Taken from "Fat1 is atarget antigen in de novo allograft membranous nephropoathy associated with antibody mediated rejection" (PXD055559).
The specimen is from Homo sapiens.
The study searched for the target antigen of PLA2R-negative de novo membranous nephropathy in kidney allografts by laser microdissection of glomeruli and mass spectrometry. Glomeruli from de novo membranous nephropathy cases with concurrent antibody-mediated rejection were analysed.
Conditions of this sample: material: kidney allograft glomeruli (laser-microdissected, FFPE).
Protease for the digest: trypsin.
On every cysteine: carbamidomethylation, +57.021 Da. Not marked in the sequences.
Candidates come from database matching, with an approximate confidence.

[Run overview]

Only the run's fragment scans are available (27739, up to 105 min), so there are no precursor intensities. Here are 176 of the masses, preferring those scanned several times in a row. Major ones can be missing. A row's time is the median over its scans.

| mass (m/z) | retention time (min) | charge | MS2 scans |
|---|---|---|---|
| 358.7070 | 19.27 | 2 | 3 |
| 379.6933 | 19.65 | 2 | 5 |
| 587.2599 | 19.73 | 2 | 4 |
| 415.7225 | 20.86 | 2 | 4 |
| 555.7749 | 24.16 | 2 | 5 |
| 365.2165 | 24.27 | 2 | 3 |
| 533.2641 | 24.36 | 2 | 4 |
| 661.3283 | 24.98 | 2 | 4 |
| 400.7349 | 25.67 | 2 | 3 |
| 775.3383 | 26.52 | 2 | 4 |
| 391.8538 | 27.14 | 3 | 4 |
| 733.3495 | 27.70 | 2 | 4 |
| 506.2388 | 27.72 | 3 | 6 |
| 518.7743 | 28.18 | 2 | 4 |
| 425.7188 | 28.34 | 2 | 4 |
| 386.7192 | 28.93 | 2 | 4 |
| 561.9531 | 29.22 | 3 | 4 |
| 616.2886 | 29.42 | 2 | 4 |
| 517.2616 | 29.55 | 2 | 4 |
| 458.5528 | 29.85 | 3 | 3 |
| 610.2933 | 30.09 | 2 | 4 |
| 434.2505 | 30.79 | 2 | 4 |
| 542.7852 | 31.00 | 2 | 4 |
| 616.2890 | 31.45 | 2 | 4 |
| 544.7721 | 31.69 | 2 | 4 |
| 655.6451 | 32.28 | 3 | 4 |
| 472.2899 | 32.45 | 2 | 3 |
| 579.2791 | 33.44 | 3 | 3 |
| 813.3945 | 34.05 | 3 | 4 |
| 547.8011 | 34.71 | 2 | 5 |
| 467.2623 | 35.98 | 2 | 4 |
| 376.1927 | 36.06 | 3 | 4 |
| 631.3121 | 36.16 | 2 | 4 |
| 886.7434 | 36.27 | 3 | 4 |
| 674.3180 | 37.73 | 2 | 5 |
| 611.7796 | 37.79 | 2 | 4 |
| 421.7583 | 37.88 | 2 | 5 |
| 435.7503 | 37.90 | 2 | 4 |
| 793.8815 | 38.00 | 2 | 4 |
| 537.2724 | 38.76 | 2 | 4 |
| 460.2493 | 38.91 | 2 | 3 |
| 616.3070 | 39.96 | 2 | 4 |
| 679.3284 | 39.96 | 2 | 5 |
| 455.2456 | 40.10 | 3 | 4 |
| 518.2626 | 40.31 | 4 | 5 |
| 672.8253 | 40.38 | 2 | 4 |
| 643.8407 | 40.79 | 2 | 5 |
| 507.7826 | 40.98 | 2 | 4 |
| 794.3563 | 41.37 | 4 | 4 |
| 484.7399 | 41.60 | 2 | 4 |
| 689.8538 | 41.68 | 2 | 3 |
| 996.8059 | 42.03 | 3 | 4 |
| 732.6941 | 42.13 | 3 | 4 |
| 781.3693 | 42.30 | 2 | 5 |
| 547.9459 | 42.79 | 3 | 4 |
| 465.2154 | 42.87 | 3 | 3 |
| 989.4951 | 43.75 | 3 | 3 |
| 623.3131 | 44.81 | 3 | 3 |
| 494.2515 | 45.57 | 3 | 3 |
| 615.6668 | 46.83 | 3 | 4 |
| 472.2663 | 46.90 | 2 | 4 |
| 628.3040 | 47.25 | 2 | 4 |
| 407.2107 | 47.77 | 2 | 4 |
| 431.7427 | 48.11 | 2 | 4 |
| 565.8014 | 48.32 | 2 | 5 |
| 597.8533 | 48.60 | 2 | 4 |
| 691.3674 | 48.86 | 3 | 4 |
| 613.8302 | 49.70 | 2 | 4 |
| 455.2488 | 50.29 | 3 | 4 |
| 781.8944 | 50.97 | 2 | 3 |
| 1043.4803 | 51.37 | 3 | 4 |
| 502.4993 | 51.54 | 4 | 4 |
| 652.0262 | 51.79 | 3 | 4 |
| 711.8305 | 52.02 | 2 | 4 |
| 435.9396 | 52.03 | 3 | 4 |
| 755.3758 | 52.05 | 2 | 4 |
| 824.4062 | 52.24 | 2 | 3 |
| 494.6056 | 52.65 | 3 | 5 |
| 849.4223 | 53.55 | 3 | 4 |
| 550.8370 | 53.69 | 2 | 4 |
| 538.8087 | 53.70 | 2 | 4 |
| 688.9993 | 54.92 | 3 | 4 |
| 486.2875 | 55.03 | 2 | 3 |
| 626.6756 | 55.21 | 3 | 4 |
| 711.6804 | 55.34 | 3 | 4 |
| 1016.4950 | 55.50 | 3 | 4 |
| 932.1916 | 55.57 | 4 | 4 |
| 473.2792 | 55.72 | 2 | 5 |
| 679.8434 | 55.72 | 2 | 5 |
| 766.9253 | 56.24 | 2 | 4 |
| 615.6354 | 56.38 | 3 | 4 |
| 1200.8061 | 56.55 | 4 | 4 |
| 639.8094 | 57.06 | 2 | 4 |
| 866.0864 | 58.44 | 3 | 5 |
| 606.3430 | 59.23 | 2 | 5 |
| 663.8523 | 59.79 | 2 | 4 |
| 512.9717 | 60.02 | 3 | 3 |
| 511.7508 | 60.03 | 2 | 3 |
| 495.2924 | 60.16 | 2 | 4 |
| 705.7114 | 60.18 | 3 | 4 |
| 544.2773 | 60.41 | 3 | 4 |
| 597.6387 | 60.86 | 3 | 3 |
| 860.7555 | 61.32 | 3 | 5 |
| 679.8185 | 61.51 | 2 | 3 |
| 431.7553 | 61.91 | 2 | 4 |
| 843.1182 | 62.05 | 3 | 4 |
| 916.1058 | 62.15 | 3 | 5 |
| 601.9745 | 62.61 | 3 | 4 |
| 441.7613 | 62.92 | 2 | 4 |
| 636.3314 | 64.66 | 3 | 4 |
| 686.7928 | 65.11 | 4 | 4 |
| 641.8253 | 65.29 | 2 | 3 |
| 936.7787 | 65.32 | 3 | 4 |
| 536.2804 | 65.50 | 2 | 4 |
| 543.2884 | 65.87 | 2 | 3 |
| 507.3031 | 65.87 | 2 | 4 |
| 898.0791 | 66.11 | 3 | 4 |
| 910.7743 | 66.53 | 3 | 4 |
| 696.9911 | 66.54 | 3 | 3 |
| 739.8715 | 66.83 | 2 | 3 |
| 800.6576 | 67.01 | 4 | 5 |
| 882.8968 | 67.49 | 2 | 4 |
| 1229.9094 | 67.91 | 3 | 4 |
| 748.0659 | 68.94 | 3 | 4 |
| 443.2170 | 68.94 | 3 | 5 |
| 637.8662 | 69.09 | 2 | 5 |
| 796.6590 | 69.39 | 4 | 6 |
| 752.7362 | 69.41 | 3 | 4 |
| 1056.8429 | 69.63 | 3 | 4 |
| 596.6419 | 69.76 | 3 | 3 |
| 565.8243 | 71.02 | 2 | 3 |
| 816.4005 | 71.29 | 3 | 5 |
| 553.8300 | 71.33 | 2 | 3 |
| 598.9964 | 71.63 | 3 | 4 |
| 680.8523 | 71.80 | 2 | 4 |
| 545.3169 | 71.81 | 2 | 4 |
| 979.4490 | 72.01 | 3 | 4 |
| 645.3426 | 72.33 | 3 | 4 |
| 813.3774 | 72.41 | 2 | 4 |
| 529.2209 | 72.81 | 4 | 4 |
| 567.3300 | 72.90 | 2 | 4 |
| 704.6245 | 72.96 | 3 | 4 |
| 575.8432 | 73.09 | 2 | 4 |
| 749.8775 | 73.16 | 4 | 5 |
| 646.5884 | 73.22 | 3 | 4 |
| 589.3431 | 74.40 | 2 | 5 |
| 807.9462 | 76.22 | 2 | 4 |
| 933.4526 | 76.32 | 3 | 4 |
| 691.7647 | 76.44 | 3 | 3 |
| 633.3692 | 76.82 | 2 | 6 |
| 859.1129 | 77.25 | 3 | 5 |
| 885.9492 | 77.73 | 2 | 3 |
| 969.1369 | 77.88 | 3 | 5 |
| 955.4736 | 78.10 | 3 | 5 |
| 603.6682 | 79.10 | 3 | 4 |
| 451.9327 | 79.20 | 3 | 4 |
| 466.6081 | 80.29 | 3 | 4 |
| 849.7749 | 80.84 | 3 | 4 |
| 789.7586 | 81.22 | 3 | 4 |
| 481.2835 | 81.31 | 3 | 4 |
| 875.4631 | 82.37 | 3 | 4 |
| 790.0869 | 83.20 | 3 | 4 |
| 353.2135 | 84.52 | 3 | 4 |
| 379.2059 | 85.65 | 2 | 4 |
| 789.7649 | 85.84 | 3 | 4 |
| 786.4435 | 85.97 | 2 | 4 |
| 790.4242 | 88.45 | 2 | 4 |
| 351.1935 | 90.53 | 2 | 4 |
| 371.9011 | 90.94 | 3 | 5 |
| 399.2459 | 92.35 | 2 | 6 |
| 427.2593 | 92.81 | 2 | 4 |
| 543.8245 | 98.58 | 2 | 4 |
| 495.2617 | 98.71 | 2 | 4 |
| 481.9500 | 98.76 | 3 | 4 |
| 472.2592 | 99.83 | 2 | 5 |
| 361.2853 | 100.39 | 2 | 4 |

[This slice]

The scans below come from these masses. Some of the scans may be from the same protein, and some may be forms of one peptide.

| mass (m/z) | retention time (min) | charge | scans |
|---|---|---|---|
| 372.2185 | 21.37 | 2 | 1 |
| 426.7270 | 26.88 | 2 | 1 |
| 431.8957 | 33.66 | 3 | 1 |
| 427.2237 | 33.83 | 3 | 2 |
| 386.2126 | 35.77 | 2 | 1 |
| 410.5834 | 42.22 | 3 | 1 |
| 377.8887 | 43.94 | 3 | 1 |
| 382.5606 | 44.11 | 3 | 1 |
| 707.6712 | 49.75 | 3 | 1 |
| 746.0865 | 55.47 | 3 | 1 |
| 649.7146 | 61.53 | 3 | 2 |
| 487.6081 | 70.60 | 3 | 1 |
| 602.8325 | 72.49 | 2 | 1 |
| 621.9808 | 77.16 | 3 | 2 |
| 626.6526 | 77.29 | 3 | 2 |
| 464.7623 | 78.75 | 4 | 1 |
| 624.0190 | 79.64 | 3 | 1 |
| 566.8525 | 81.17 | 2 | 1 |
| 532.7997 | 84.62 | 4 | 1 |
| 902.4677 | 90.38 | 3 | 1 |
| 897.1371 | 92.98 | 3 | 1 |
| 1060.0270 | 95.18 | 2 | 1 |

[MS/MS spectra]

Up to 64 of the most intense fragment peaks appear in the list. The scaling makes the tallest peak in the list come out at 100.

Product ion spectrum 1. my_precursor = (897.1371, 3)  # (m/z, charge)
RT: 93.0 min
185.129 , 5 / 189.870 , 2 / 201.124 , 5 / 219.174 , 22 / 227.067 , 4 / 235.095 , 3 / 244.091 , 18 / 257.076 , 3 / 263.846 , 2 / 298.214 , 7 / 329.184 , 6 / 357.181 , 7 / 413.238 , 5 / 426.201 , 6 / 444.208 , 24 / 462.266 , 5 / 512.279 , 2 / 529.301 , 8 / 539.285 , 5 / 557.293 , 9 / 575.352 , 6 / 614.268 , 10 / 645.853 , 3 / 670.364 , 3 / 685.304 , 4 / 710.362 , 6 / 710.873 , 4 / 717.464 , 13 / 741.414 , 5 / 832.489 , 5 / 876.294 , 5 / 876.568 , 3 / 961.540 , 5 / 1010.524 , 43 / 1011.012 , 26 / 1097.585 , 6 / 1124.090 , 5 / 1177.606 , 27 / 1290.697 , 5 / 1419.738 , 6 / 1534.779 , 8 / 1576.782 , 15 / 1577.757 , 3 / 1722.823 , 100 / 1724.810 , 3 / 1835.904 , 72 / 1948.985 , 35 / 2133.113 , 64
Peptide call: SLQDIIAILGMDELSEEDK(+14.02)LTVSR
How sure: good, 90%
Runners-up: none
From: ATP synthase F(1) complex subunit beta, mitochondrial (ATP5F1B, P06576)
Ions assigned: int(IA) = 185.13, b2 = 201.12, int(QD) = 244.09, int(IIA) = 298.21, b3 = 329.18, int(DIIA) = 413.24, b4-18 = 426.20, b4 = 444.21, y4 = 462.27, a5 = 529.30, b5-18 = 539.29, b5 = 557.29, y5 = 575.35, y11(2+) = 645.85, y12(2+) = 710.36, y6 = 717.46, b7 = 741.41, y7 = 832.49, y8 = 961.54, y18(2+) = 1010.52, y10 = 1177.61, y11 = 1290.70, y12 = 1419.74, y13 = 1534.78, y15 = 1722.82, y16 = 1835.90, y17 = 1948.99, y19 = 2133.11

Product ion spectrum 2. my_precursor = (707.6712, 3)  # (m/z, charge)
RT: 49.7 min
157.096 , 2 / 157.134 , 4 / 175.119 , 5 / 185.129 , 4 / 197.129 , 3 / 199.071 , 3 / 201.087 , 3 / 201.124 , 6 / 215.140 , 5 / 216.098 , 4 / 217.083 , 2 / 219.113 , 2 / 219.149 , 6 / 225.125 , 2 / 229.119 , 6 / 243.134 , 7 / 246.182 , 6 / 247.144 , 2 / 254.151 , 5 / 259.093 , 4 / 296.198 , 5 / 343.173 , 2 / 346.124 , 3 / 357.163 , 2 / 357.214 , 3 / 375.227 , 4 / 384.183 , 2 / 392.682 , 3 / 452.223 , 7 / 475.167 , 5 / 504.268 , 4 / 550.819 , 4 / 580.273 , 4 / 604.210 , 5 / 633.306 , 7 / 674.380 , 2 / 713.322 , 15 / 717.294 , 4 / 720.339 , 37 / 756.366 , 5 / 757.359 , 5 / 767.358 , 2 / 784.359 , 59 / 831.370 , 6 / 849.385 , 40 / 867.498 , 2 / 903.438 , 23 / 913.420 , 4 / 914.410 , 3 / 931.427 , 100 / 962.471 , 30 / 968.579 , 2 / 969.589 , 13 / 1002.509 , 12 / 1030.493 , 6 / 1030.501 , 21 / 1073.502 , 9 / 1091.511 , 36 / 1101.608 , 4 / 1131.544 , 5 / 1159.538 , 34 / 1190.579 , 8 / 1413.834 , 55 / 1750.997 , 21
Peptide call: EGRPSGEAFVELESEEEVK
How sure: firm, 99%
Runners-up: none
From: Heterogeneous nuclear ribonucleoprotein H2 (HNRNPH2, P55795)
Ions assigned: int(ES-18) = 199.07, int(EA) = 201.09, int(VE-28) = 201.12, int(EL-28) = 215.14, int(ES) = 217.08, int(AF) = 219.11, int(FV-28) = 219.15, int(EL-18) = 225.13, int(VE) = 229.12, int(EL) = 243.13, y2 = 246.18, int(FV) = 247.14, int(EE) = 259.09, b3 = 343.17, int(ESE) = 346.12, b7(2+) = 357.16, y3-18 = 357.21, y3 = 375.23, b8(2+) = 392.68, int(ESEE) = 475.17, y4 = 504.27, b11(2+) = 580.27, y5 = 633.31, b7 = 713.32, y6 = 720.34, a8 = 756.37, b8 = 784.36, y7-18 = 831.37, y7 = 849.39, a9 = 903.44, b9-18 = 913.42, b9 = 931.43, y8 = 962.47, b10 = 1030.49, y9-18 = 1073.50, y9 = 1091.51, a11 = 1131.54, b11 = 1159.54, y10 = 1190.58

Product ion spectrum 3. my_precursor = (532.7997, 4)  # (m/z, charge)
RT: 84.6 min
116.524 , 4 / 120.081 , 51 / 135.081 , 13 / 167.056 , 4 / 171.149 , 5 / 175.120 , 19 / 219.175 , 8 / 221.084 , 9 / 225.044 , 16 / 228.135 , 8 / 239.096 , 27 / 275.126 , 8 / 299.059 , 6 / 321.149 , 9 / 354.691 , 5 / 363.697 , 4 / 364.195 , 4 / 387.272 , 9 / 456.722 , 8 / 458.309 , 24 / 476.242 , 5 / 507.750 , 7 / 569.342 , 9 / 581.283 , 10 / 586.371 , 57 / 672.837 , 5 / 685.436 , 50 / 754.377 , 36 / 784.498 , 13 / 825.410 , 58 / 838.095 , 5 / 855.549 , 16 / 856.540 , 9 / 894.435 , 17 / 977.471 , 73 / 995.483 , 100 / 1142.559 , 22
Peptide call: HHHTQIASTFIAVVQAIVR
How sure: firm, 99%
Runners-up: none
From: Glutathione hydrolase 1 proenzyme (GGT1, P19440) (or a close relative)
Ions assigned: imm. F = 120.08, y1 = 175.12, int(VQ) = 228.14, b2 = 275.13, b5(2+) = 321.15, y3 = 387.27, b8(2+) = 456.72, y4 = 458.31, y5-17 = 569.34, y5 = 586.37, b12(2+) = 672.84, y6 = 685.44, b6 = 754.38, y7 = 784.50, b7 = 825.41, y8 = 855.55, b8-18 = 894.44, b9-18 = 995.48, b10-18 = 1142.56

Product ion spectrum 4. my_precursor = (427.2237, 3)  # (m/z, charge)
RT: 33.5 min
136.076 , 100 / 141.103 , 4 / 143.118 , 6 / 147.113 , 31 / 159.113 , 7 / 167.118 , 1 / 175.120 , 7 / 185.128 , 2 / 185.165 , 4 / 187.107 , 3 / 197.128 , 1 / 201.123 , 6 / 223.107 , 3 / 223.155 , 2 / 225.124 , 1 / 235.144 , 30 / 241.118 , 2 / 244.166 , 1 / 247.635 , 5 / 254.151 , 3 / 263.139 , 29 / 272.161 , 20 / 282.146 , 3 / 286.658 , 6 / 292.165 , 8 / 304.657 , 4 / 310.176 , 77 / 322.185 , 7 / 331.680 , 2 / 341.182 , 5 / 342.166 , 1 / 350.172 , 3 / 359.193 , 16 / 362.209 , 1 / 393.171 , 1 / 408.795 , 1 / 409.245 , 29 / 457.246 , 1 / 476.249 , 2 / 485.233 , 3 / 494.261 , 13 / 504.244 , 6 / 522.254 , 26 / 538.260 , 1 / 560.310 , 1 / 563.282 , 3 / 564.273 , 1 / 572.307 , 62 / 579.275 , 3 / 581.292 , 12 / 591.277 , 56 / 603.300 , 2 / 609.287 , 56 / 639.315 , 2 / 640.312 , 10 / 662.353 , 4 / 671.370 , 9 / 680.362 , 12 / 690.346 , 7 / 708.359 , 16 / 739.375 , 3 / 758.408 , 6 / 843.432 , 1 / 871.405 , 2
Peptide call: K(+14.02)ESYSVYVYK
How sure: good, 90%
Runners-up: none
From: Histone H2B type 1-C/E/F/G/I (H2BC4, P62807) (or a close relative)
Ions assigned: imm. Y = 136.08, y1 = 147.11, int(SV-28) = 159.11, int(SV) = 187.11, int(VY-28) = 235.14, a2 = 244.17, b2-18 = 254.15, int(VY) = 263.14, b2 = 272.16, y4(2+) = 286.66, y2-18 = 292.17, y2 = 310.18, b3-18 = 341.18, b3-17 = 342.17, int(YSV) = 350.17, b3 = 359.19, int(VYV) = 362.21, y3 = 409.25, a4 = 494.26, b4-18 = 504.24, b4 = 522.25, y4 = 572.31, a5 = 581.29, b5-18 = 591.28, b5 = 609.29, y5 = 671.37, a6 = 680.36, b6-18 = 690.35, b6 = 708.36, y6 = 758.41

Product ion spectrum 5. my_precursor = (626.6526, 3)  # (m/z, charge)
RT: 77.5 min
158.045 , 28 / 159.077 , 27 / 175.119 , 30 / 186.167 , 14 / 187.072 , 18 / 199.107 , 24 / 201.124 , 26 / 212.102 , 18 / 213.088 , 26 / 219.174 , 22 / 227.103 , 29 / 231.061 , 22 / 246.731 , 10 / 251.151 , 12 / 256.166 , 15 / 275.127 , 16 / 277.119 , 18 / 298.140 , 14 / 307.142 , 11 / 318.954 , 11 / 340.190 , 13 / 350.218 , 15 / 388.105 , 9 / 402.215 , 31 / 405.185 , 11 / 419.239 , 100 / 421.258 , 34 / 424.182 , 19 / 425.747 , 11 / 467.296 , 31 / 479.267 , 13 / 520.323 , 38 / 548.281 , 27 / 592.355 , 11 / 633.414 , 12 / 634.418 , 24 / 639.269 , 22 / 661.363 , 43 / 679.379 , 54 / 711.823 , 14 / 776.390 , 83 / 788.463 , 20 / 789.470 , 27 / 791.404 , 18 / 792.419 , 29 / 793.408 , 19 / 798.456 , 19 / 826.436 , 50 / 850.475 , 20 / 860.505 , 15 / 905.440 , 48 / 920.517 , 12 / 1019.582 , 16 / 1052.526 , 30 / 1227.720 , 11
Peptide call: K(+14.02)IPNPDFFEDLEPFR
How sure: good, 85%
Runners-up: none
From: Calnexin (CANX, P27824)
Ions assigned: y1 = 175.12, b6(2+) = 340.19, y3-17 = 402.22, y3 = 419.24, int(FFE) = 424.18, b4 = 467.30, y4 = 548.28, y5 = 661.36, b6 = 679.38, y6 = 776.39, b7 = 826.44, y7 = 905.44

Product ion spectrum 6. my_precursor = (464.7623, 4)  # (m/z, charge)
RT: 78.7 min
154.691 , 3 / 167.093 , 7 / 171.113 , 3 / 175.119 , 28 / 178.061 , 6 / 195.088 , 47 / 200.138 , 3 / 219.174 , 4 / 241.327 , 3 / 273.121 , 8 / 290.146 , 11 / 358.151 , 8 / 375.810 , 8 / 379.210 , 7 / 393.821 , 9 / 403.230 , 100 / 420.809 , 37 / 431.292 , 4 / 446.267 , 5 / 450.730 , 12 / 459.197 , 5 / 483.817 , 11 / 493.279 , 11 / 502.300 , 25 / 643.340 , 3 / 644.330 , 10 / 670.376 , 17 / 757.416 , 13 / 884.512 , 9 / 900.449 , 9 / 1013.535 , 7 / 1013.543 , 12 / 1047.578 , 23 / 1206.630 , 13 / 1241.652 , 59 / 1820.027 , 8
Peptide call: GHYTIGK(+14.02)EIIDLVLDR
How sure: fair, 65%
Runners-up: GHYTIGKE(+14.02)IIDLVLDR [speculative, 25%]
From: Tubulin alpha-1B chain (TUBA1B, P68363) (or a close relative)
Ions assigned (top candidate): a2 = 167.09, int(IG) = 171.11, y1 = 175.12, b2 = 195.09, int(GK(+14.02)) = 200.14, y2-17 = 273.12, y2 = 290.15, b3 = 358.15, y3 = 403.23, b8(2+) = 450.73, b4 = 459.20, y4 = 502.30, b8 = 900.45, b9 = 1013.54, b11 = 1241.65

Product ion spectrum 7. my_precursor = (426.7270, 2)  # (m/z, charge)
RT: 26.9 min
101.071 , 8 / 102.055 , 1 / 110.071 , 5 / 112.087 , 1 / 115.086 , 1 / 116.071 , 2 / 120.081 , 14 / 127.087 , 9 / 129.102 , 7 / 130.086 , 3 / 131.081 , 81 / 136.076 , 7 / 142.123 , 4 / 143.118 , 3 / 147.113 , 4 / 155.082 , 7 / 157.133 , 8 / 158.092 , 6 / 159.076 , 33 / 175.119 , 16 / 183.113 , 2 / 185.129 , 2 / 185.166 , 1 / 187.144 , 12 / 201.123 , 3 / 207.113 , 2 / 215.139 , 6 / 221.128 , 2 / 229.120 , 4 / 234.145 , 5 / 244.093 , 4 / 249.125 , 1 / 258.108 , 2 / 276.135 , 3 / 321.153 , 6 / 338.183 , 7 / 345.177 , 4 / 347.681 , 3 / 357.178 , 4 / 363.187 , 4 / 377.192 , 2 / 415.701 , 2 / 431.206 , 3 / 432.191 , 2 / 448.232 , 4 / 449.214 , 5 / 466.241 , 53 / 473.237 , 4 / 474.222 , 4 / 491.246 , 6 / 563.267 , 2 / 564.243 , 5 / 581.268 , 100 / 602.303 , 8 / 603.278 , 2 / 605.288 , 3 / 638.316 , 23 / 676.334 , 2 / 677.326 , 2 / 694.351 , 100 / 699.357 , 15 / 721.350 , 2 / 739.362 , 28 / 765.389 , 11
Peptide call: ITFQESK
How sure: firm, 99%
Runners-up: none
From: Omega-amidase NIT2 (NIT2, Q9NQR4)
Ions assigned: imm. Q = 101.07, imm. E = 102.06, imm. F = 120.08, y1-18 = 129.10, y1-17 = 130.09, y1 = 147.11, a2 = 187.14, b2 = 215.14, y2 = 234.15, y3-18 = 345.18, y3 = 363.19, b4-17 = 473.24, y4-17 = 474.22, y4 = 491.25, y5 = 638.32, y6-18 = 721.35, y6 = 739.36
Probably mixed in: SALDQYR [z=2] - b2 = 159.08, y1 = 175.12, y2 = 338.18, y3 = 466.24, y4 = 581.27, y5 = 694.35, y6 = 765.39

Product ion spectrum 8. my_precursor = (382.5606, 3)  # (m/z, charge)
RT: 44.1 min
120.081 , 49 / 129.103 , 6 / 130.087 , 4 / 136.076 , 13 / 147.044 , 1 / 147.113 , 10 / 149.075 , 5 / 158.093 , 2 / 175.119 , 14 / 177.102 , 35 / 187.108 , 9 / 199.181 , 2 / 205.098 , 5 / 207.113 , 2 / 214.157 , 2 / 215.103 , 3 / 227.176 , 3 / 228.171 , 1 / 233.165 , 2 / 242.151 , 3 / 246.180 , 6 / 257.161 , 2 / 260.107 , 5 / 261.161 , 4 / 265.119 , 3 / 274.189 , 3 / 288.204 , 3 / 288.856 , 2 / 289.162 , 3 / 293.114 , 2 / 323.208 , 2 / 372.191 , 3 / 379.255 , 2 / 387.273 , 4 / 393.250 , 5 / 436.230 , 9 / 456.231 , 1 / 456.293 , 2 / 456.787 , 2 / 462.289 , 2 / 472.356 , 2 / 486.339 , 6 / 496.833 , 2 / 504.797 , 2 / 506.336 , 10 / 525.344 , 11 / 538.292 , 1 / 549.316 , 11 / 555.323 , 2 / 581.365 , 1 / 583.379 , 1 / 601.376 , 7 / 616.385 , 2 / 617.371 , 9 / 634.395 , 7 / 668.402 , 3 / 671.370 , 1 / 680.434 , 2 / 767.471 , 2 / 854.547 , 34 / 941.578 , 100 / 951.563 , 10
Peptide call: GFSPK(+28.03)DVLVR
How sure: good, 90%
Runners-up: none
From: Immunoglobulin heavy constant alpha 1 (IGHA1, P01876) (or a close relative)
Ions assigned: imm. F = 120.08, y1-17 = 158.09, y1 = 175.12, a2 = 177.10, int(DV-28) = 187.11, b2 = 205.10, int(DV) = 215.10, y2-17 = 257.16, y2 = 274.19, y6(2+) = 379.26, y3 = 387.27, y8-18(2+) = 462.29, y4 = 486.34, int(PK(+28.03)DVL) = 581.37, y5 = 601.38, int(PK(+28.03)DVLV) = 680.43, y7 = 854.55, y8 = 941.58

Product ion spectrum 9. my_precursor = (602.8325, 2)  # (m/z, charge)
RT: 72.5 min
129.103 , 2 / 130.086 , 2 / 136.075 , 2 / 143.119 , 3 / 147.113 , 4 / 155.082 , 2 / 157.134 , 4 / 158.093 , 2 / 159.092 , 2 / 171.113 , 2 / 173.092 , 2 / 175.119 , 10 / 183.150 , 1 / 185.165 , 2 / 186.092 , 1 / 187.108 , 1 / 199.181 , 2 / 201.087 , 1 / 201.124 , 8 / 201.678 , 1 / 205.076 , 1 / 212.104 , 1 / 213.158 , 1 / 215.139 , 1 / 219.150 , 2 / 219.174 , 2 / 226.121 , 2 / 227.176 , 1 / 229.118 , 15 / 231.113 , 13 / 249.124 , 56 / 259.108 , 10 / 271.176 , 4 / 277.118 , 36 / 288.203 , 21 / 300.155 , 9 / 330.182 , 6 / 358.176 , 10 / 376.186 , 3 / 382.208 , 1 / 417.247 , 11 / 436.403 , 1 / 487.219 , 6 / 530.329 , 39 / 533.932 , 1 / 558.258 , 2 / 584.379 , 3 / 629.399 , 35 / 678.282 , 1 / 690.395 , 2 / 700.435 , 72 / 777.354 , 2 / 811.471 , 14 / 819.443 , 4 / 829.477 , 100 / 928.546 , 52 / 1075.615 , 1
Peptide call: EFVEAVLELR
How sure: firm, 99%
Runners-up: none
From: Core histone macro-H2A.1 (MACROH2A1, O75367)
Ions assigned: int(AV-28) = 143.12, y1-17 = 158.09, int(AV) = 171.11, int(EA-28) = 173.09, y1 = 175.12, int(VL-28) = 185.17, int(EA) = 201.09, int(VE-28) = 201.12, int(VL) = 213.16, int(VE) = 229.12, a2 = 249.12, b2-18 = 259.11, y2-17 = 271.18, b2 = 277.12, y2 = 288.20, int(VEA) = 300.16, b3-18 = 358.18, b3 = 376.19, y3 = 417.25, b4-18 = 487.22, y4 = 530.33, b5-18 = 558.26, y5 = 629.40, y6 = 700.44, y7-18 = 811.47, y7 = 829.48, y8 = 928.55, y9 = 1075.62

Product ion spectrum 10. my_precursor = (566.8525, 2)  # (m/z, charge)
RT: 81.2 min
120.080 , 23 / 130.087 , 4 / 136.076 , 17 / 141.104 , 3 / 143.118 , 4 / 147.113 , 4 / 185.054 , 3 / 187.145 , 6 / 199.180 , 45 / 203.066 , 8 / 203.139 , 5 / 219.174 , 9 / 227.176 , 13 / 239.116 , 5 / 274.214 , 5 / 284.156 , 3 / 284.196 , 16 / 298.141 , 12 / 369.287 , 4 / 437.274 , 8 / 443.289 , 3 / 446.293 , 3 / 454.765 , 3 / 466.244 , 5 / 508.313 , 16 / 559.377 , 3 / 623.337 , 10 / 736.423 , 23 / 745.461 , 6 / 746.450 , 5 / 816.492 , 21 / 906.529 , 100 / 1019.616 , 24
Peptide call: no reliable match

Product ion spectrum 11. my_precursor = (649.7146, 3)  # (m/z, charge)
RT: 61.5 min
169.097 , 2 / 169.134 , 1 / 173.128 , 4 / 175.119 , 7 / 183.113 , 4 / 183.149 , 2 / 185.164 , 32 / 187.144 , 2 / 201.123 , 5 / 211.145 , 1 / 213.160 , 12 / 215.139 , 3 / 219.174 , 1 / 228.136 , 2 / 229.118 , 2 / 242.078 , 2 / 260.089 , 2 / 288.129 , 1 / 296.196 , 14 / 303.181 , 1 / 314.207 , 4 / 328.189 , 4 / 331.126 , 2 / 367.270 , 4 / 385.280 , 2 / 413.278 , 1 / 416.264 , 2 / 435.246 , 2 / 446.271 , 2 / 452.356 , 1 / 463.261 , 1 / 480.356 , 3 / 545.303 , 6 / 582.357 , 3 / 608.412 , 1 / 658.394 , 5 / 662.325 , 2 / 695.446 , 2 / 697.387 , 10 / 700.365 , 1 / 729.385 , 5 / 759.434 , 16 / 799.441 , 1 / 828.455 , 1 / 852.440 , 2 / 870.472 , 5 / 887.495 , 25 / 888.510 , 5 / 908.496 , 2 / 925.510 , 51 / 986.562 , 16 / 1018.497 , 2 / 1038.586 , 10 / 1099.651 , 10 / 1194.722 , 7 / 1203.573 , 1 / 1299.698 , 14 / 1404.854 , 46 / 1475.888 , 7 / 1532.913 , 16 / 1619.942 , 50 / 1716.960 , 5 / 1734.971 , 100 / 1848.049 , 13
Peptide call: VLDSGAPIK(+28.03)IPVGPETLGR
How sure: good, 90%
Runners-up: none
From: ATP synthase F(1) complex subunit beta, mitochondrial (ATP5F1B, P06576)
Ions assigned: int(AP) = 169.10, y1 = 175.12, int(PI-28) = 183.15, a2 = 185.16, int(TL-28) = 187.14, int(LD-28) = 201.12, int(PI) = 211.15, b2 = 213.16, int(TL) = 215.14, int(LD) = 229.12, int(DSG-18) = 242.08, int(DSG) = 260.09, b3 = 328.19, int(DSGA) = 331.13, int(PIK(+28.03)) = 367.27, y4 = 446.27, y9(2+) = 463.26, int(PIK(+28.03)I) = 480.36, y7 = 729.39, y8 = 828.46, y9 = 925.51, y10 = 1038.59, y11 = 1194.72, y13 = 1404.85, y14 = 1475.89, y15 = 1532.91, y16 = 1619.94, y17-18 = 1716.96, y17 = 1734.97, y18 = 1848.05

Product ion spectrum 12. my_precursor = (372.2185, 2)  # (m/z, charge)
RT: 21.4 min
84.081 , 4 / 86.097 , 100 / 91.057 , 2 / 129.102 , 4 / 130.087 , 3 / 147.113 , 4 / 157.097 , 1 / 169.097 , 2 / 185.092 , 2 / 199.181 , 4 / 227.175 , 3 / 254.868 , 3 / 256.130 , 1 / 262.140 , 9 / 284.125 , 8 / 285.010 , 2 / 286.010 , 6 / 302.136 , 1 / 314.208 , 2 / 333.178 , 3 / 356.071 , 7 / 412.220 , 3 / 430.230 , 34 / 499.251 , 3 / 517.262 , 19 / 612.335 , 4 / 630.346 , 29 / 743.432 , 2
Peptide call: LISPEGK
How sure: tentative, 50%
Runners-up: LSIPEGK [speculative, 15%]; ITVPEGK [speculative, 5%]
Ions assigned (top candidate): imm. K-17 = 84.08, imm. L/I = 86.10, y1-18 = 129.10, y1-17 = 130.09, y1 = 147.11, int(SP-28) = 157.10, int(SP) = 185.09, a2 = 199.18, b2 = 227.18, int(PEG) = 284.13, b3 = 314.21, y3 = 333.18, y4-18 = 412.22, y4 = 430.23, y5-18 = 499.25, y5 = 517.26, y6-18 = 612.34, y6 = 630.35, prec = 743.43

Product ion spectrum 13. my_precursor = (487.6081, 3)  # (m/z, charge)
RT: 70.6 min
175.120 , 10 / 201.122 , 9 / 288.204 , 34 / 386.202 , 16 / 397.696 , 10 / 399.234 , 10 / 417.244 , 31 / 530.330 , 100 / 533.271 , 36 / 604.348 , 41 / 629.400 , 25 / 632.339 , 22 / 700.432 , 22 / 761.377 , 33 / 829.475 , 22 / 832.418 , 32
Against scan 9, the neutral mass is about 256.15 Da heavier. Recurring here: that scan's y1, y2, y3, y4, y5, y6 and y7. Shifted by that mass: scan 9's b2 to 533.27 (b5 here), b3 to 632.34 (b6 here).
Peptide call: GGK(+14.02)EFVEAVLELR
How sure: fair, 70%
Runners-up: GGKE(+14.02)FVEAVLELR [speculative, 15%]
From: Core histone macro-H2A.1 (MACROH2A1, O75367)
Ions assigned (top candidate): y1 = 175.12, y2 = 288.20, b4 = 386.20, y3-18 = 399.23, y3 = 417.24, y4 = 530.33, b5 = 533.27, a6 = 604.35, y5 = 629.40, b6 = 632.34, y6 = 700.43, b7 = 761.38, y7 = 829.48, b8 = 832.42

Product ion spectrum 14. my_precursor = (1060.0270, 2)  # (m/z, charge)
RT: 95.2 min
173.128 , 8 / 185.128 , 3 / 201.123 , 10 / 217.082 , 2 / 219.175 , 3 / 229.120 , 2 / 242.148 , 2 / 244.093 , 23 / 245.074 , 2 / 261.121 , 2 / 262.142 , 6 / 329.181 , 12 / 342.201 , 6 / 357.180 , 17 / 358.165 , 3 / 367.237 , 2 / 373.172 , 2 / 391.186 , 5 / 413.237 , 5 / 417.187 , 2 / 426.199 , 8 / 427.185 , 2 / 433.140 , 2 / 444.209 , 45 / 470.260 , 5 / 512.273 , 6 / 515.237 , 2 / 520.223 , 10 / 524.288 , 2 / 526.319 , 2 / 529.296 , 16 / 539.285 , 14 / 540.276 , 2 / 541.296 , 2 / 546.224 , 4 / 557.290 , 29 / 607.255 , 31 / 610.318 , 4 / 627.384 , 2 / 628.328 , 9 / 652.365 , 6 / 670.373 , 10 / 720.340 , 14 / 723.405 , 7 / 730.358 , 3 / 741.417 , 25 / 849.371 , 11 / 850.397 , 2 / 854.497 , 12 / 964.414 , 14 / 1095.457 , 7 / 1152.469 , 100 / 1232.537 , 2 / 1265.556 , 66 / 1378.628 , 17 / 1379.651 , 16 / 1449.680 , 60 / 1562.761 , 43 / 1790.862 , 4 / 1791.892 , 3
Relative to scan 1, the neutral mass is about 570.35 Da lighter. The peaks in common include that scan's b2, b3, b4, b5 and b7. Moved by the same mass: scan 1's y7 to 262.14 (y2 here), y8 to 391.19 (y3 here), y10 to 607.26 (y5 here), y11 to 720.34 (y6 here), y12 to 849.37 (y7 here).
Peptide call: SLQDIIAILGMDELSEEDK
How sure: firm, 99%
Runners-up: none
From: ATP synthase F(1) complex subunit beta, mitochondrial (ATP5F1B, P06576)
Ions assigned: a2 = 173.13, int(IA) = 185.13, b2 = 201.12, int(SE) = 217.08, int(DI) = 229.12, int(LQ) = 242.15, int(QD) = 244.09, y2 = 262.14, b3 = 329.18, int(DII) = 342.20, y3-18 = 373.17, y3 = 391.19, int(DIIA) = 413.24, b4-18 = 426.20, b4-17 = 427.19, int(GMDE) = 433.14, b4 = 444.21, int(LQDI) = 470.26, y4 = 520.22, a5 = 529.30, b5-18 = 539.29, b5-17 = 540.28, b5 = 557.29, y5 = 607.26, b6-18 = 652.37, b6 = 670.37, y6 = 720.34, b7-18 = 723.41, b7 = 741.42, y7 = 849.37, b8 = 854.50, y8 = 964.41, y9 = 1095.46, y10 = 1152.47, y11 = 1265.56, y12 = 1378.63, y13 = 1449.68, y14 = 1562.76, y16 = 1790.86

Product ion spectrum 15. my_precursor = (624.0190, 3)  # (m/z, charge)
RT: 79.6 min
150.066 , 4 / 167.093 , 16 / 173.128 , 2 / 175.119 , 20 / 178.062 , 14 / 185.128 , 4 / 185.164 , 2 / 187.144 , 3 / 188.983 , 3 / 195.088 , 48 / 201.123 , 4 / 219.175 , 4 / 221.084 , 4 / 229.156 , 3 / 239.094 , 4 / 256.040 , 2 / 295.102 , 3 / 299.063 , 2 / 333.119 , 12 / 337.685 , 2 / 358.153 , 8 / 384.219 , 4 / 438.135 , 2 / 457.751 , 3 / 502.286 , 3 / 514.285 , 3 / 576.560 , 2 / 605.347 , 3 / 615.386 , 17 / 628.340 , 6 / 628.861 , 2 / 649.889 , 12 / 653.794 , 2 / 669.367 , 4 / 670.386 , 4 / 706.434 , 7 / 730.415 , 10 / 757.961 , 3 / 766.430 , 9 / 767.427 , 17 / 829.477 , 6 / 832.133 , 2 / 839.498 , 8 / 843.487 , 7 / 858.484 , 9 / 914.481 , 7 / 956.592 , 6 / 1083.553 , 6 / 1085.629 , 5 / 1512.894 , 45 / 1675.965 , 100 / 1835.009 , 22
Peptide call: GHYTIGK(+28.03)EIIDLVLDR
How sure: good, 90%
Runners-up: none
From: Tubulin alpha-1B chain (TUBA1B, P68363) (or a close relative)
Ions assigned: a2 = 167.09, y1 = 175.12, b2 = 195.09, b3 = 358.15, b7-18(2+) = 384.22, b9(2+) = 514.29, y5 = 615.39, b11(2+) = 628.34, y11(2+) = 649.89, y12(2+) = 706.43, y6 = 730.42, b7-18 = 767.43, y14-18(2+) = 829.48, y7 = 843.49, b8 = 914.48, y8 = 956.59, y9 = 1085.63, y13 = 1512.89, y14 = 1675.97

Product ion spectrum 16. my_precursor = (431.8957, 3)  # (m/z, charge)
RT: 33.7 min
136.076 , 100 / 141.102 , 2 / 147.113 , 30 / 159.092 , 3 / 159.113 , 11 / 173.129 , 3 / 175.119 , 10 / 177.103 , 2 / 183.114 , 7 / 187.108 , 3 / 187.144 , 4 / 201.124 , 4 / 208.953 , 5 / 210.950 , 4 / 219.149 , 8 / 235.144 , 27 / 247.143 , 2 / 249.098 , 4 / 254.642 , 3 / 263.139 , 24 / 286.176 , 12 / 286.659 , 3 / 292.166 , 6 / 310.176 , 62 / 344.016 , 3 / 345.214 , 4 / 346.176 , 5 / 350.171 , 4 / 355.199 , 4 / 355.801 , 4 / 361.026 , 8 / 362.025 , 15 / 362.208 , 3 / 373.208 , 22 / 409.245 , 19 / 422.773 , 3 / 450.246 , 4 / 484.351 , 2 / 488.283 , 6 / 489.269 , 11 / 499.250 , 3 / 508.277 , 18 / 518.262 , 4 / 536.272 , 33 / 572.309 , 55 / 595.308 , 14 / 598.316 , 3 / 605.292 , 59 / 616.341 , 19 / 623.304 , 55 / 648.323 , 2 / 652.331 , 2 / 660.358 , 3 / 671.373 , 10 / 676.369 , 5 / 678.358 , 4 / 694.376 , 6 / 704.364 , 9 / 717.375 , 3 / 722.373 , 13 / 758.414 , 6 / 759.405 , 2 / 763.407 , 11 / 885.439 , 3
Against scan 4, the neutral mass is about 14.02 Da heavier. Shared peaks include that scan's y1, y2, y3, y4, y4(2+), y5 and y6. Shifted by that mass: that scan's b2 to 286.18, b3 to 373.21, b4 to 536.27, b5 to 623.30, b6 to 722.37.
Peptide call: K(+14.02)E(+14.02)SYSVYVYK
How sure: good, 90%
Runners-up: none
From: Histone H2B type 1-C/E/F/G/I (H2BC4, P62807) (or a close relative)
Ions assigned: imm. Y = 136.08, y1 = 147.11, b3(2+) = 187.11, int(VY-28) = 235.14, int(VY) = 263.14, b2 = 286.18, y4(2+) = 286.66, y2-18 = 292.17, y2 = 310.18, a3 = 345.21, int(YSV) = 350.17, b3-18 = 355.20, int(VYV) = 362.21, b3 = 373.21, y3 = 409.25, a4 = 508.28, b4-18 = 518.26, b4 = 536.27, y4 = 572.31, a5 = 595.31, b5-18 = 605.29, b5 = 623.30, y5 = 671.37, a6 = 694.38, b6-18 = 704.36, b6 = 722.37, y6 = 758.41, b7 = 885.44

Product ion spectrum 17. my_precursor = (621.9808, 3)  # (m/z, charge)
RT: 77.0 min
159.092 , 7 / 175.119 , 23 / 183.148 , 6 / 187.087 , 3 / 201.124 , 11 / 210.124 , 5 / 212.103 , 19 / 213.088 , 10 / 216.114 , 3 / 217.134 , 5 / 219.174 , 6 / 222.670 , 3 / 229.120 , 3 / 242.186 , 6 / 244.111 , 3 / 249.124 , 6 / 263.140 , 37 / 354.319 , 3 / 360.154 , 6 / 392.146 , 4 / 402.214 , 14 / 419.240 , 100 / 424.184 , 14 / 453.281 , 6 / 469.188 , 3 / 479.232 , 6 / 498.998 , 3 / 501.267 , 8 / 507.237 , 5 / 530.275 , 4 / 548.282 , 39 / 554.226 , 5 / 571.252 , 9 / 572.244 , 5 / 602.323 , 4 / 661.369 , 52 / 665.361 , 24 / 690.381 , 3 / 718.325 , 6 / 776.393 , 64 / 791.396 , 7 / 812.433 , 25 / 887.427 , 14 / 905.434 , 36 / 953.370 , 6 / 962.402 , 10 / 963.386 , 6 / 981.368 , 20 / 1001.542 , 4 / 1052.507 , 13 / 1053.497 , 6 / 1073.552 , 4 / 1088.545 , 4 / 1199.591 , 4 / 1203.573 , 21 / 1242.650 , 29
Compared with scan 5, this peptide measures about 14.02 Da lighter. Shared peaks include scan 5's y1, y3, y4, y5, y6 and y7. Moved by the same mass: scan 5's b4 to 453.28, b6 to 665.36, b7 to 812.43.
Peptide call: KIPNPDFFEDLEPFR
How sure: firm, 99%
Runners-up: none
From: Calnexin (CANX, P27824)
Ions assigned: y1 = 175.12, int(DL-28) = 201.12, y3(2+) = 210.12, int(PN) = 212.10, int(PD) = 213.09, int(DL) = 229.12, b2 = 242.19, int(PDF) = 360.15, int(FED) = 392.15, y3-17 = 402.21, y3 = 419.24, int(FFE) = 424.18, b4 = 453.28, y4-18 = 530.28, y4 = 548.28, int(PNPDF) = 571.25, y5 = 661.37, b6 = 665.36, y6 = 776.39, b7 = 812.43, y7-18 = 887.43, y7 = 905.43, y8 = 1052.51, b9 = 1088.55, b10 = 1203.57

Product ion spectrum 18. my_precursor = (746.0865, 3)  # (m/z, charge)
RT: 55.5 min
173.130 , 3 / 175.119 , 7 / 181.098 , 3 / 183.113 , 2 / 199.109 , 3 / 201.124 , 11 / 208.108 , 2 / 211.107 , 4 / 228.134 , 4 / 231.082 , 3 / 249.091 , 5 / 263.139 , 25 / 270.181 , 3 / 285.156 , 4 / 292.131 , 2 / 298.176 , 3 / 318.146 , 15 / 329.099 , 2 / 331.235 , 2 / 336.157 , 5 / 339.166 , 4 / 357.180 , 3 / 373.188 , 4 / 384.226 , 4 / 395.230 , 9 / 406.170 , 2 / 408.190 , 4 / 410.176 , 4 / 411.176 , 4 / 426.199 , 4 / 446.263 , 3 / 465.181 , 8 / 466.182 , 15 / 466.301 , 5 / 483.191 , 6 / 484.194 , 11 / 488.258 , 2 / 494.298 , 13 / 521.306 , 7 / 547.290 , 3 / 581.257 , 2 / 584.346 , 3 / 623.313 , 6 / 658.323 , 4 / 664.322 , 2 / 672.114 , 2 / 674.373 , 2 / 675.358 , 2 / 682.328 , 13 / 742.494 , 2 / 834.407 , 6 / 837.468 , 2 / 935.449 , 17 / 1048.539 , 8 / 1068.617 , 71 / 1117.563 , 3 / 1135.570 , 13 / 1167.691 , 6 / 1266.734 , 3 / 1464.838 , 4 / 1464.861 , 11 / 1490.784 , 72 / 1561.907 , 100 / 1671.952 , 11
Peptide call: VGINYQPPTVVPGGDLAK(+28.03)VQR
How sure: good, 85%
Runners-up: none
From: Tubulin alpha-1B chain (TUBA1B, P68363) (or a close relative)
Ions assigned: y1 = 175.12, b3 = 270.18, int(GIN) = 285.16, int(PTV) = 298.18, int(GDLA) = 357.18, b4 = 384.23, int(PPTV) = 395.23, int(NYQ) = 406.17, int(PPTVV) = 494.30, b5 = 547.29, y11(2+) = 584.35, b6-17 = 658.32, b6 = 675.36, y6 = 742.49, y10 = 1068.62, y11 = 1167.69, y14 = 1464.86, y15 = 1561.91, y16-18 = 1671.95

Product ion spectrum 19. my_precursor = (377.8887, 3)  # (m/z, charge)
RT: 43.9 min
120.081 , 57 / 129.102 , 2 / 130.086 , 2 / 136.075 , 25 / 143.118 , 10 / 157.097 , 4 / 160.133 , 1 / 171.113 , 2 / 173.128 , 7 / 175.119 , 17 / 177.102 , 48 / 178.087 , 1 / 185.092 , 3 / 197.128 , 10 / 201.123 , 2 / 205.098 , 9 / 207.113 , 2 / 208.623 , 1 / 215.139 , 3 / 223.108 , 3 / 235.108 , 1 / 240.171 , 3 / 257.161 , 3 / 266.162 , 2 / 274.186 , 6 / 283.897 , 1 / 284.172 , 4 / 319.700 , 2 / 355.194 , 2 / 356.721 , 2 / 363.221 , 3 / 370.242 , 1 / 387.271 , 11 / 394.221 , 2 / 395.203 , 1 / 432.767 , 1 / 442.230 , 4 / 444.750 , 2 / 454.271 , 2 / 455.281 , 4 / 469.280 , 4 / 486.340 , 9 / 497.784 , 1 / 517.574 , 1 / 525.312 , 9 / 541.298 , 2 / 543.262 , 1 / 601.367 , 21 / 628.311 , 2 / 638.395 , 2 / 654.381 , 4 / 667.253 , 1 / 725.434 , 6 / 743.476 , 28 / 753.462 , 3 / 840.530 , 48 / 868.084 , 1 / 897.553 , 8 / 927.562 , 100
Relative to scan 8, the neutral mass is about 14.02 Da lighter. Recurring here: scan 8's b2, y1, y2, y3, y4 and y5. Moved by the same mass: that scan's y7 to 840.53, y8 to 927.56.
Peptide call: GFSPK(+14.02)DVLVR
How sure: good, 90%
Runners-up: none
From: Immunoglobulin heavy constant alpha 1 (IGHA1, P01876) (or a close relative)
Ions assigned: imm. F = 120.08, int(SP-28) = 157.10, y1 = 175.12, a2 = 177.10, int(SP) = 185.09, b2 = 205.10, int(FS-28) = 207.11, int(FS) = 235.11, int(PK(+14.02)) = 240.17, y2-17 = 257.16, y2 = 274.19, y3-17 = 370.24, y3 = 387.27, int(SPK(+14.02)D) = 442.23, y8-18(2+) = 455.28, y4 = 486.34, y5 = 601.37, b6-18 = 628.31, y6 = 743.48, y7 = 840.53, y8 = 927.56

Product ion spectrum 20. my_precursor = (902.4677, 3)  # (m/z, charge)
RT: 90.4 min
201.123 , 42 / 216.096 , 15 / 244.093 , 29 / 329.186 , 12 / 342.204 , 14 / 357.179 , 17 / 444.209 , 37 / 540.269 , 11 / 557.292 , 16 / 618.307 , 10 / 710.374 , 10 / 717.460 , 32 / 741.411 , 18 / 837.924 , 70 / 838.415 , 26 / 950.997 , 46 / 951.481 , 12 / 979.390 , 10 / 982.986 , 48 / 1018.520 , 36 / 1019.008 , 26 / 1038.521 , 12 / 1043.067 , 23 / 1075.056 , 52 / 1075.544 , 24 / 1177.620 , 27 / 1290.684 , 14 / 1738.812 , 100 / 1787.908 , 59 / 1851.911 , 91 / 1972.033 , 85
Against scan 1, this peptide measures about 15.99 Da heavier. Recurring here: that scan's b3, b4, b5, b7, y6, y10, y11 and y12(2+). Shifted by that mass, divided by the ion's charge: that scan's y15 to 1738.81, y16 to 1851.91, y18(2+) to 1018.52.
Peptide call: SLQDIIAILGM(+15.99)DELSEEDK(+14.02)LTVSR
How sure: fair, 80%
Runners-up: none
From: ATP synthase F(1) complex subunit beta, mitochondrial (ATP5F1B, P06576), if the peptide is right
Ions assigned: b2 = 201.12, int(QD-28) = 216.10, int(QD) = 244.09, b3 = 329.19, int(DII) = 342.20, int(LQD) = 357.18, b4 = 444.21, b5-17 = 540.27, b5 = 557.29, y12(2+) = 710.37, y6 = 717.46, b7 = 741.41, y17-64(2+) = 951.00, y17(2+) = 982.99, y18(2+) = 1018.52, y19(2+) = 1075.06, y10 = 1177.62, y11 = 1290.68, y15 = 1738.81, y16-64 = 1787.91, y16 = 1851.91, y18-64 = 1972.03

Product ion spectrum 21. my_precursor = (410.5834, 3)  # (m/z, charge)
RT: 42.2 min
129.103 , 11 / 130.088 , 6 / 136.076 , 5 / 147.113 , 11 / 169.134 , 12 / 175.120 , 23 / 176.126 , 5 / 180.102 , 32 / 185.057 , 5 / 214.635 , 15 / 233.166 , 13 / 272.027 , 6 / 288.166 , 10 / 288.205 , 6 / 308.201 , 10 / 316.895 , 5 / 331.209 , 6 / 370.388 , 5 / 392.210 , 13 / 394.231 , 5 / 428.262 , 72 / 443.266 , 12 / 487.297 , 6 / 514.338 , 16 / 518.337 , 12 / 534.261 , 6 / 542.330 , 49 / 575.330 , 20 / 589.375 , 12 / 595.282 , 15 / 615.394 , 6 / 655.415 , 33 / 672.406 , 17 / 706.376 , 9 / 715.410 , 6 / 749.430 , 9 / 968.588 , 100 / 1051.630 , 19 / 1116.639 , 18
Peptide call: SAK(+28.03)AGVIFPVGR
How sure: fair, 80%
Runners-up: none
From: Core histone macro-H2A.1 (MACROH2A1, O75367), if the peptide is right
Ions assigned: y1 = 175.12, y4(2+) = 214.64, y5(2+) = 288.17, y3 = 331.21, y4 = 428.26, b5 = 443.27, a6 = 514.34, b6 = 542.33, y5 = 575.33, b7 = 655.42

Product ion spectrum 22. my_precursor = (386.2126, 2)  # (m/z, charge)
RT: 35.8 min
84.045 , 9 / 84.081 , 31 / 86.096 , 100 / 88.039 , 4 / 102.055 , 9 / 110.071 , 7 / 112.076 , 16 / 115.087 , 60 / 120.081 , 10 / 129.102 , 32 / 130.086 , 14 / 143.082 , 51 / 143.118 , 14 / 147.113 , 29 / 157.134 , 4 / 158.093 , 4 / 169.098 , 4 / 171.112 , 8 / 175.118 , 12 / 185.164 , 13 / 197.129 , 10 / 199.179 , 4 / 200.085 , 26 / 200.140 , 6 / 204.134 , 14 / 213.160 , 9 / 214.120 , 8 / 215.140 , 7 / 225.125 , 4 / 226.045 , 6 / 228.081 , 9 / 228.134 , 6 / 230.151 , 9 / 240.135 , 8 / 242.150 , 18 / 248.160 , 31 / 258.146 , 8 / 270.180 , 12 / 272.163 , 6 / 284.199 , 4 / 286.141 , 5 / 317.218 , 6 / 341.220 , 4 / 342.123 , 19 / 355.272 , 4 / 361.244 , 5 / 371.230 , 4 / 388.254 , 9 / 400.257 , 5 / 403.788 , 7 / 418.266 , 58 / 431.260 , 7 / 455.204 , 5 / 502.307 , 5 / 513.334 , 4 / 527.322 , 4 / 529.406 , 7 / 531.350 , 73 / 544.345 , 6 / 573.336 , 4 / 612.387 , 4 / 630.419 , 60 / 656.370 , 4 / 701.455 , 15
Peptide call: no confident match
Some peaks fit a peptide that may have been co-isolated: AAVIGLTK [z=2] - b2 = 143.08, y1 = 147.11, b3 = 242.15, y2 = 248.16, y3 = 361.24, y4 = 418.27, y5 = 531.35, y6 = 630.42, y7 = 701.46

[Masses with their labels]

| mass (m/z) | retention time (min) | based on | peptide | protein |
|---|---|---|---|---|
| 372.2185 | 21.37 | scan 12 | LISPEGK (uncertain) | - |
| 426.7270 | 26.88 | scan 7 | ITFQESK | NIT2 |
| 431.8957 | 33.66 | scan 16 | K(+14.02)E(+14.02)SYSVYVYK | H2BC4 (or a close relative) |
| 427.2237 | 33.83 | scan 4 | K(+14.02)ESYSVYVYK | H2BC4 (or a close relative) |
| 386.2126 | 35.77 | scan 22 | no label | - |
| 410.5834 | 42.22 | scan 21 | SAK(+28.03)AGVIFPVGR (uncertain) | MACROH2A1, if the peptide is right |
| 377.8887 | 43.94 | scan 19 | GFSPK(+14.02)DVLVR | IGHA1 (or a close relative) |
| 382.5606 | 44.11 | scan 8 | GFSPK(+28.03)DVLVR | IGHA1 (or a close relative) |
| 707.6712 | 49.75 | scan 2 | EGRPSGEAFVELESEEEVK | HNRNPH2 |
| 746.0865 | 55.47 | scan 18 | VGINYQPPTVVPGGDLAK(+28.03)VQR | TUBA1B (or a close relative) |
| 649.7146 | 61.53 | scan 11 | VLDSGAPIK(+28.03)IPVGPETLGR | ATP5F1B |
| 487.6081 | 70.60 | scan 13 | GGK(+14.02)EFVEAVLELR (site uncertain) | MACROH2A1 |
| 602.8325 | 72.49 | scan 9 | EFVEAVLELR | MACROH2A1 |
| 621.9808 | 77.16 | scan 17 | KIPNPDFFEDLEPFR | CANX |
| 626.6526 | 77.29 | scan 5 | K(+14.02)IPNPDFFEDLEPFR | CANX |
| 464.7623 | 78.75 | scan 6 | GHYTIGK(+14.02)EIIDLVLDR (site uncertain) | TUBA1B (or a close relative) |
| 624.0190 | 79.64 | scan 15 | GHYTIGK(+28.03)EIIDLVLDR | TUBA1B (or a close relative) |
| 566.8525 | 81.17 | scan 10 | no label | - |
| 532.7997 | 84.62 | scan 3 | HHHTQIASTFIAVVQAIVR | GGT1 (or a close relative) |
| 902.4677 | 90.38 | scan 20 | SLQDIIAILGM(+15.99)DELSEEDK(+14.02)LTVSR (uncertain) | ATP5F1B, if the peptide is right |
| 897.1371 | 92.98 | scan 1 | SLQDIIAILGMDELSEEDK(+14.02)LTVSR | ATP5F1B |
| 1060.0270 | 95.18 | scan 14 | SLQDIIAILGMDELSEEDK | ATP5F1B |

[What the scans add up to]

- Scans 1, 11 and 14: 3 peptides of ATP synthase F(1) complex subunit beta, mitochondrial (ATP5F1B, P06576). These scans cover residues 125-143 and 433-456 of its 529 residues. Scan 20 may belong here too.
- Scans 6, 15 and 18: 2 peptides of Tubulin alpha-1B chain (TUBA1B, P68363). These scans cover residues 106-121 and 353-373 of its 451 residues. Each could also come from a close relative.
- Scans 9 and 13: 2 peptides of Core histone macro-H2A.1 (MACROH2A1, O75367). These scans cover residues 234-246 of its 369 residues. Scan 21 may belong here too.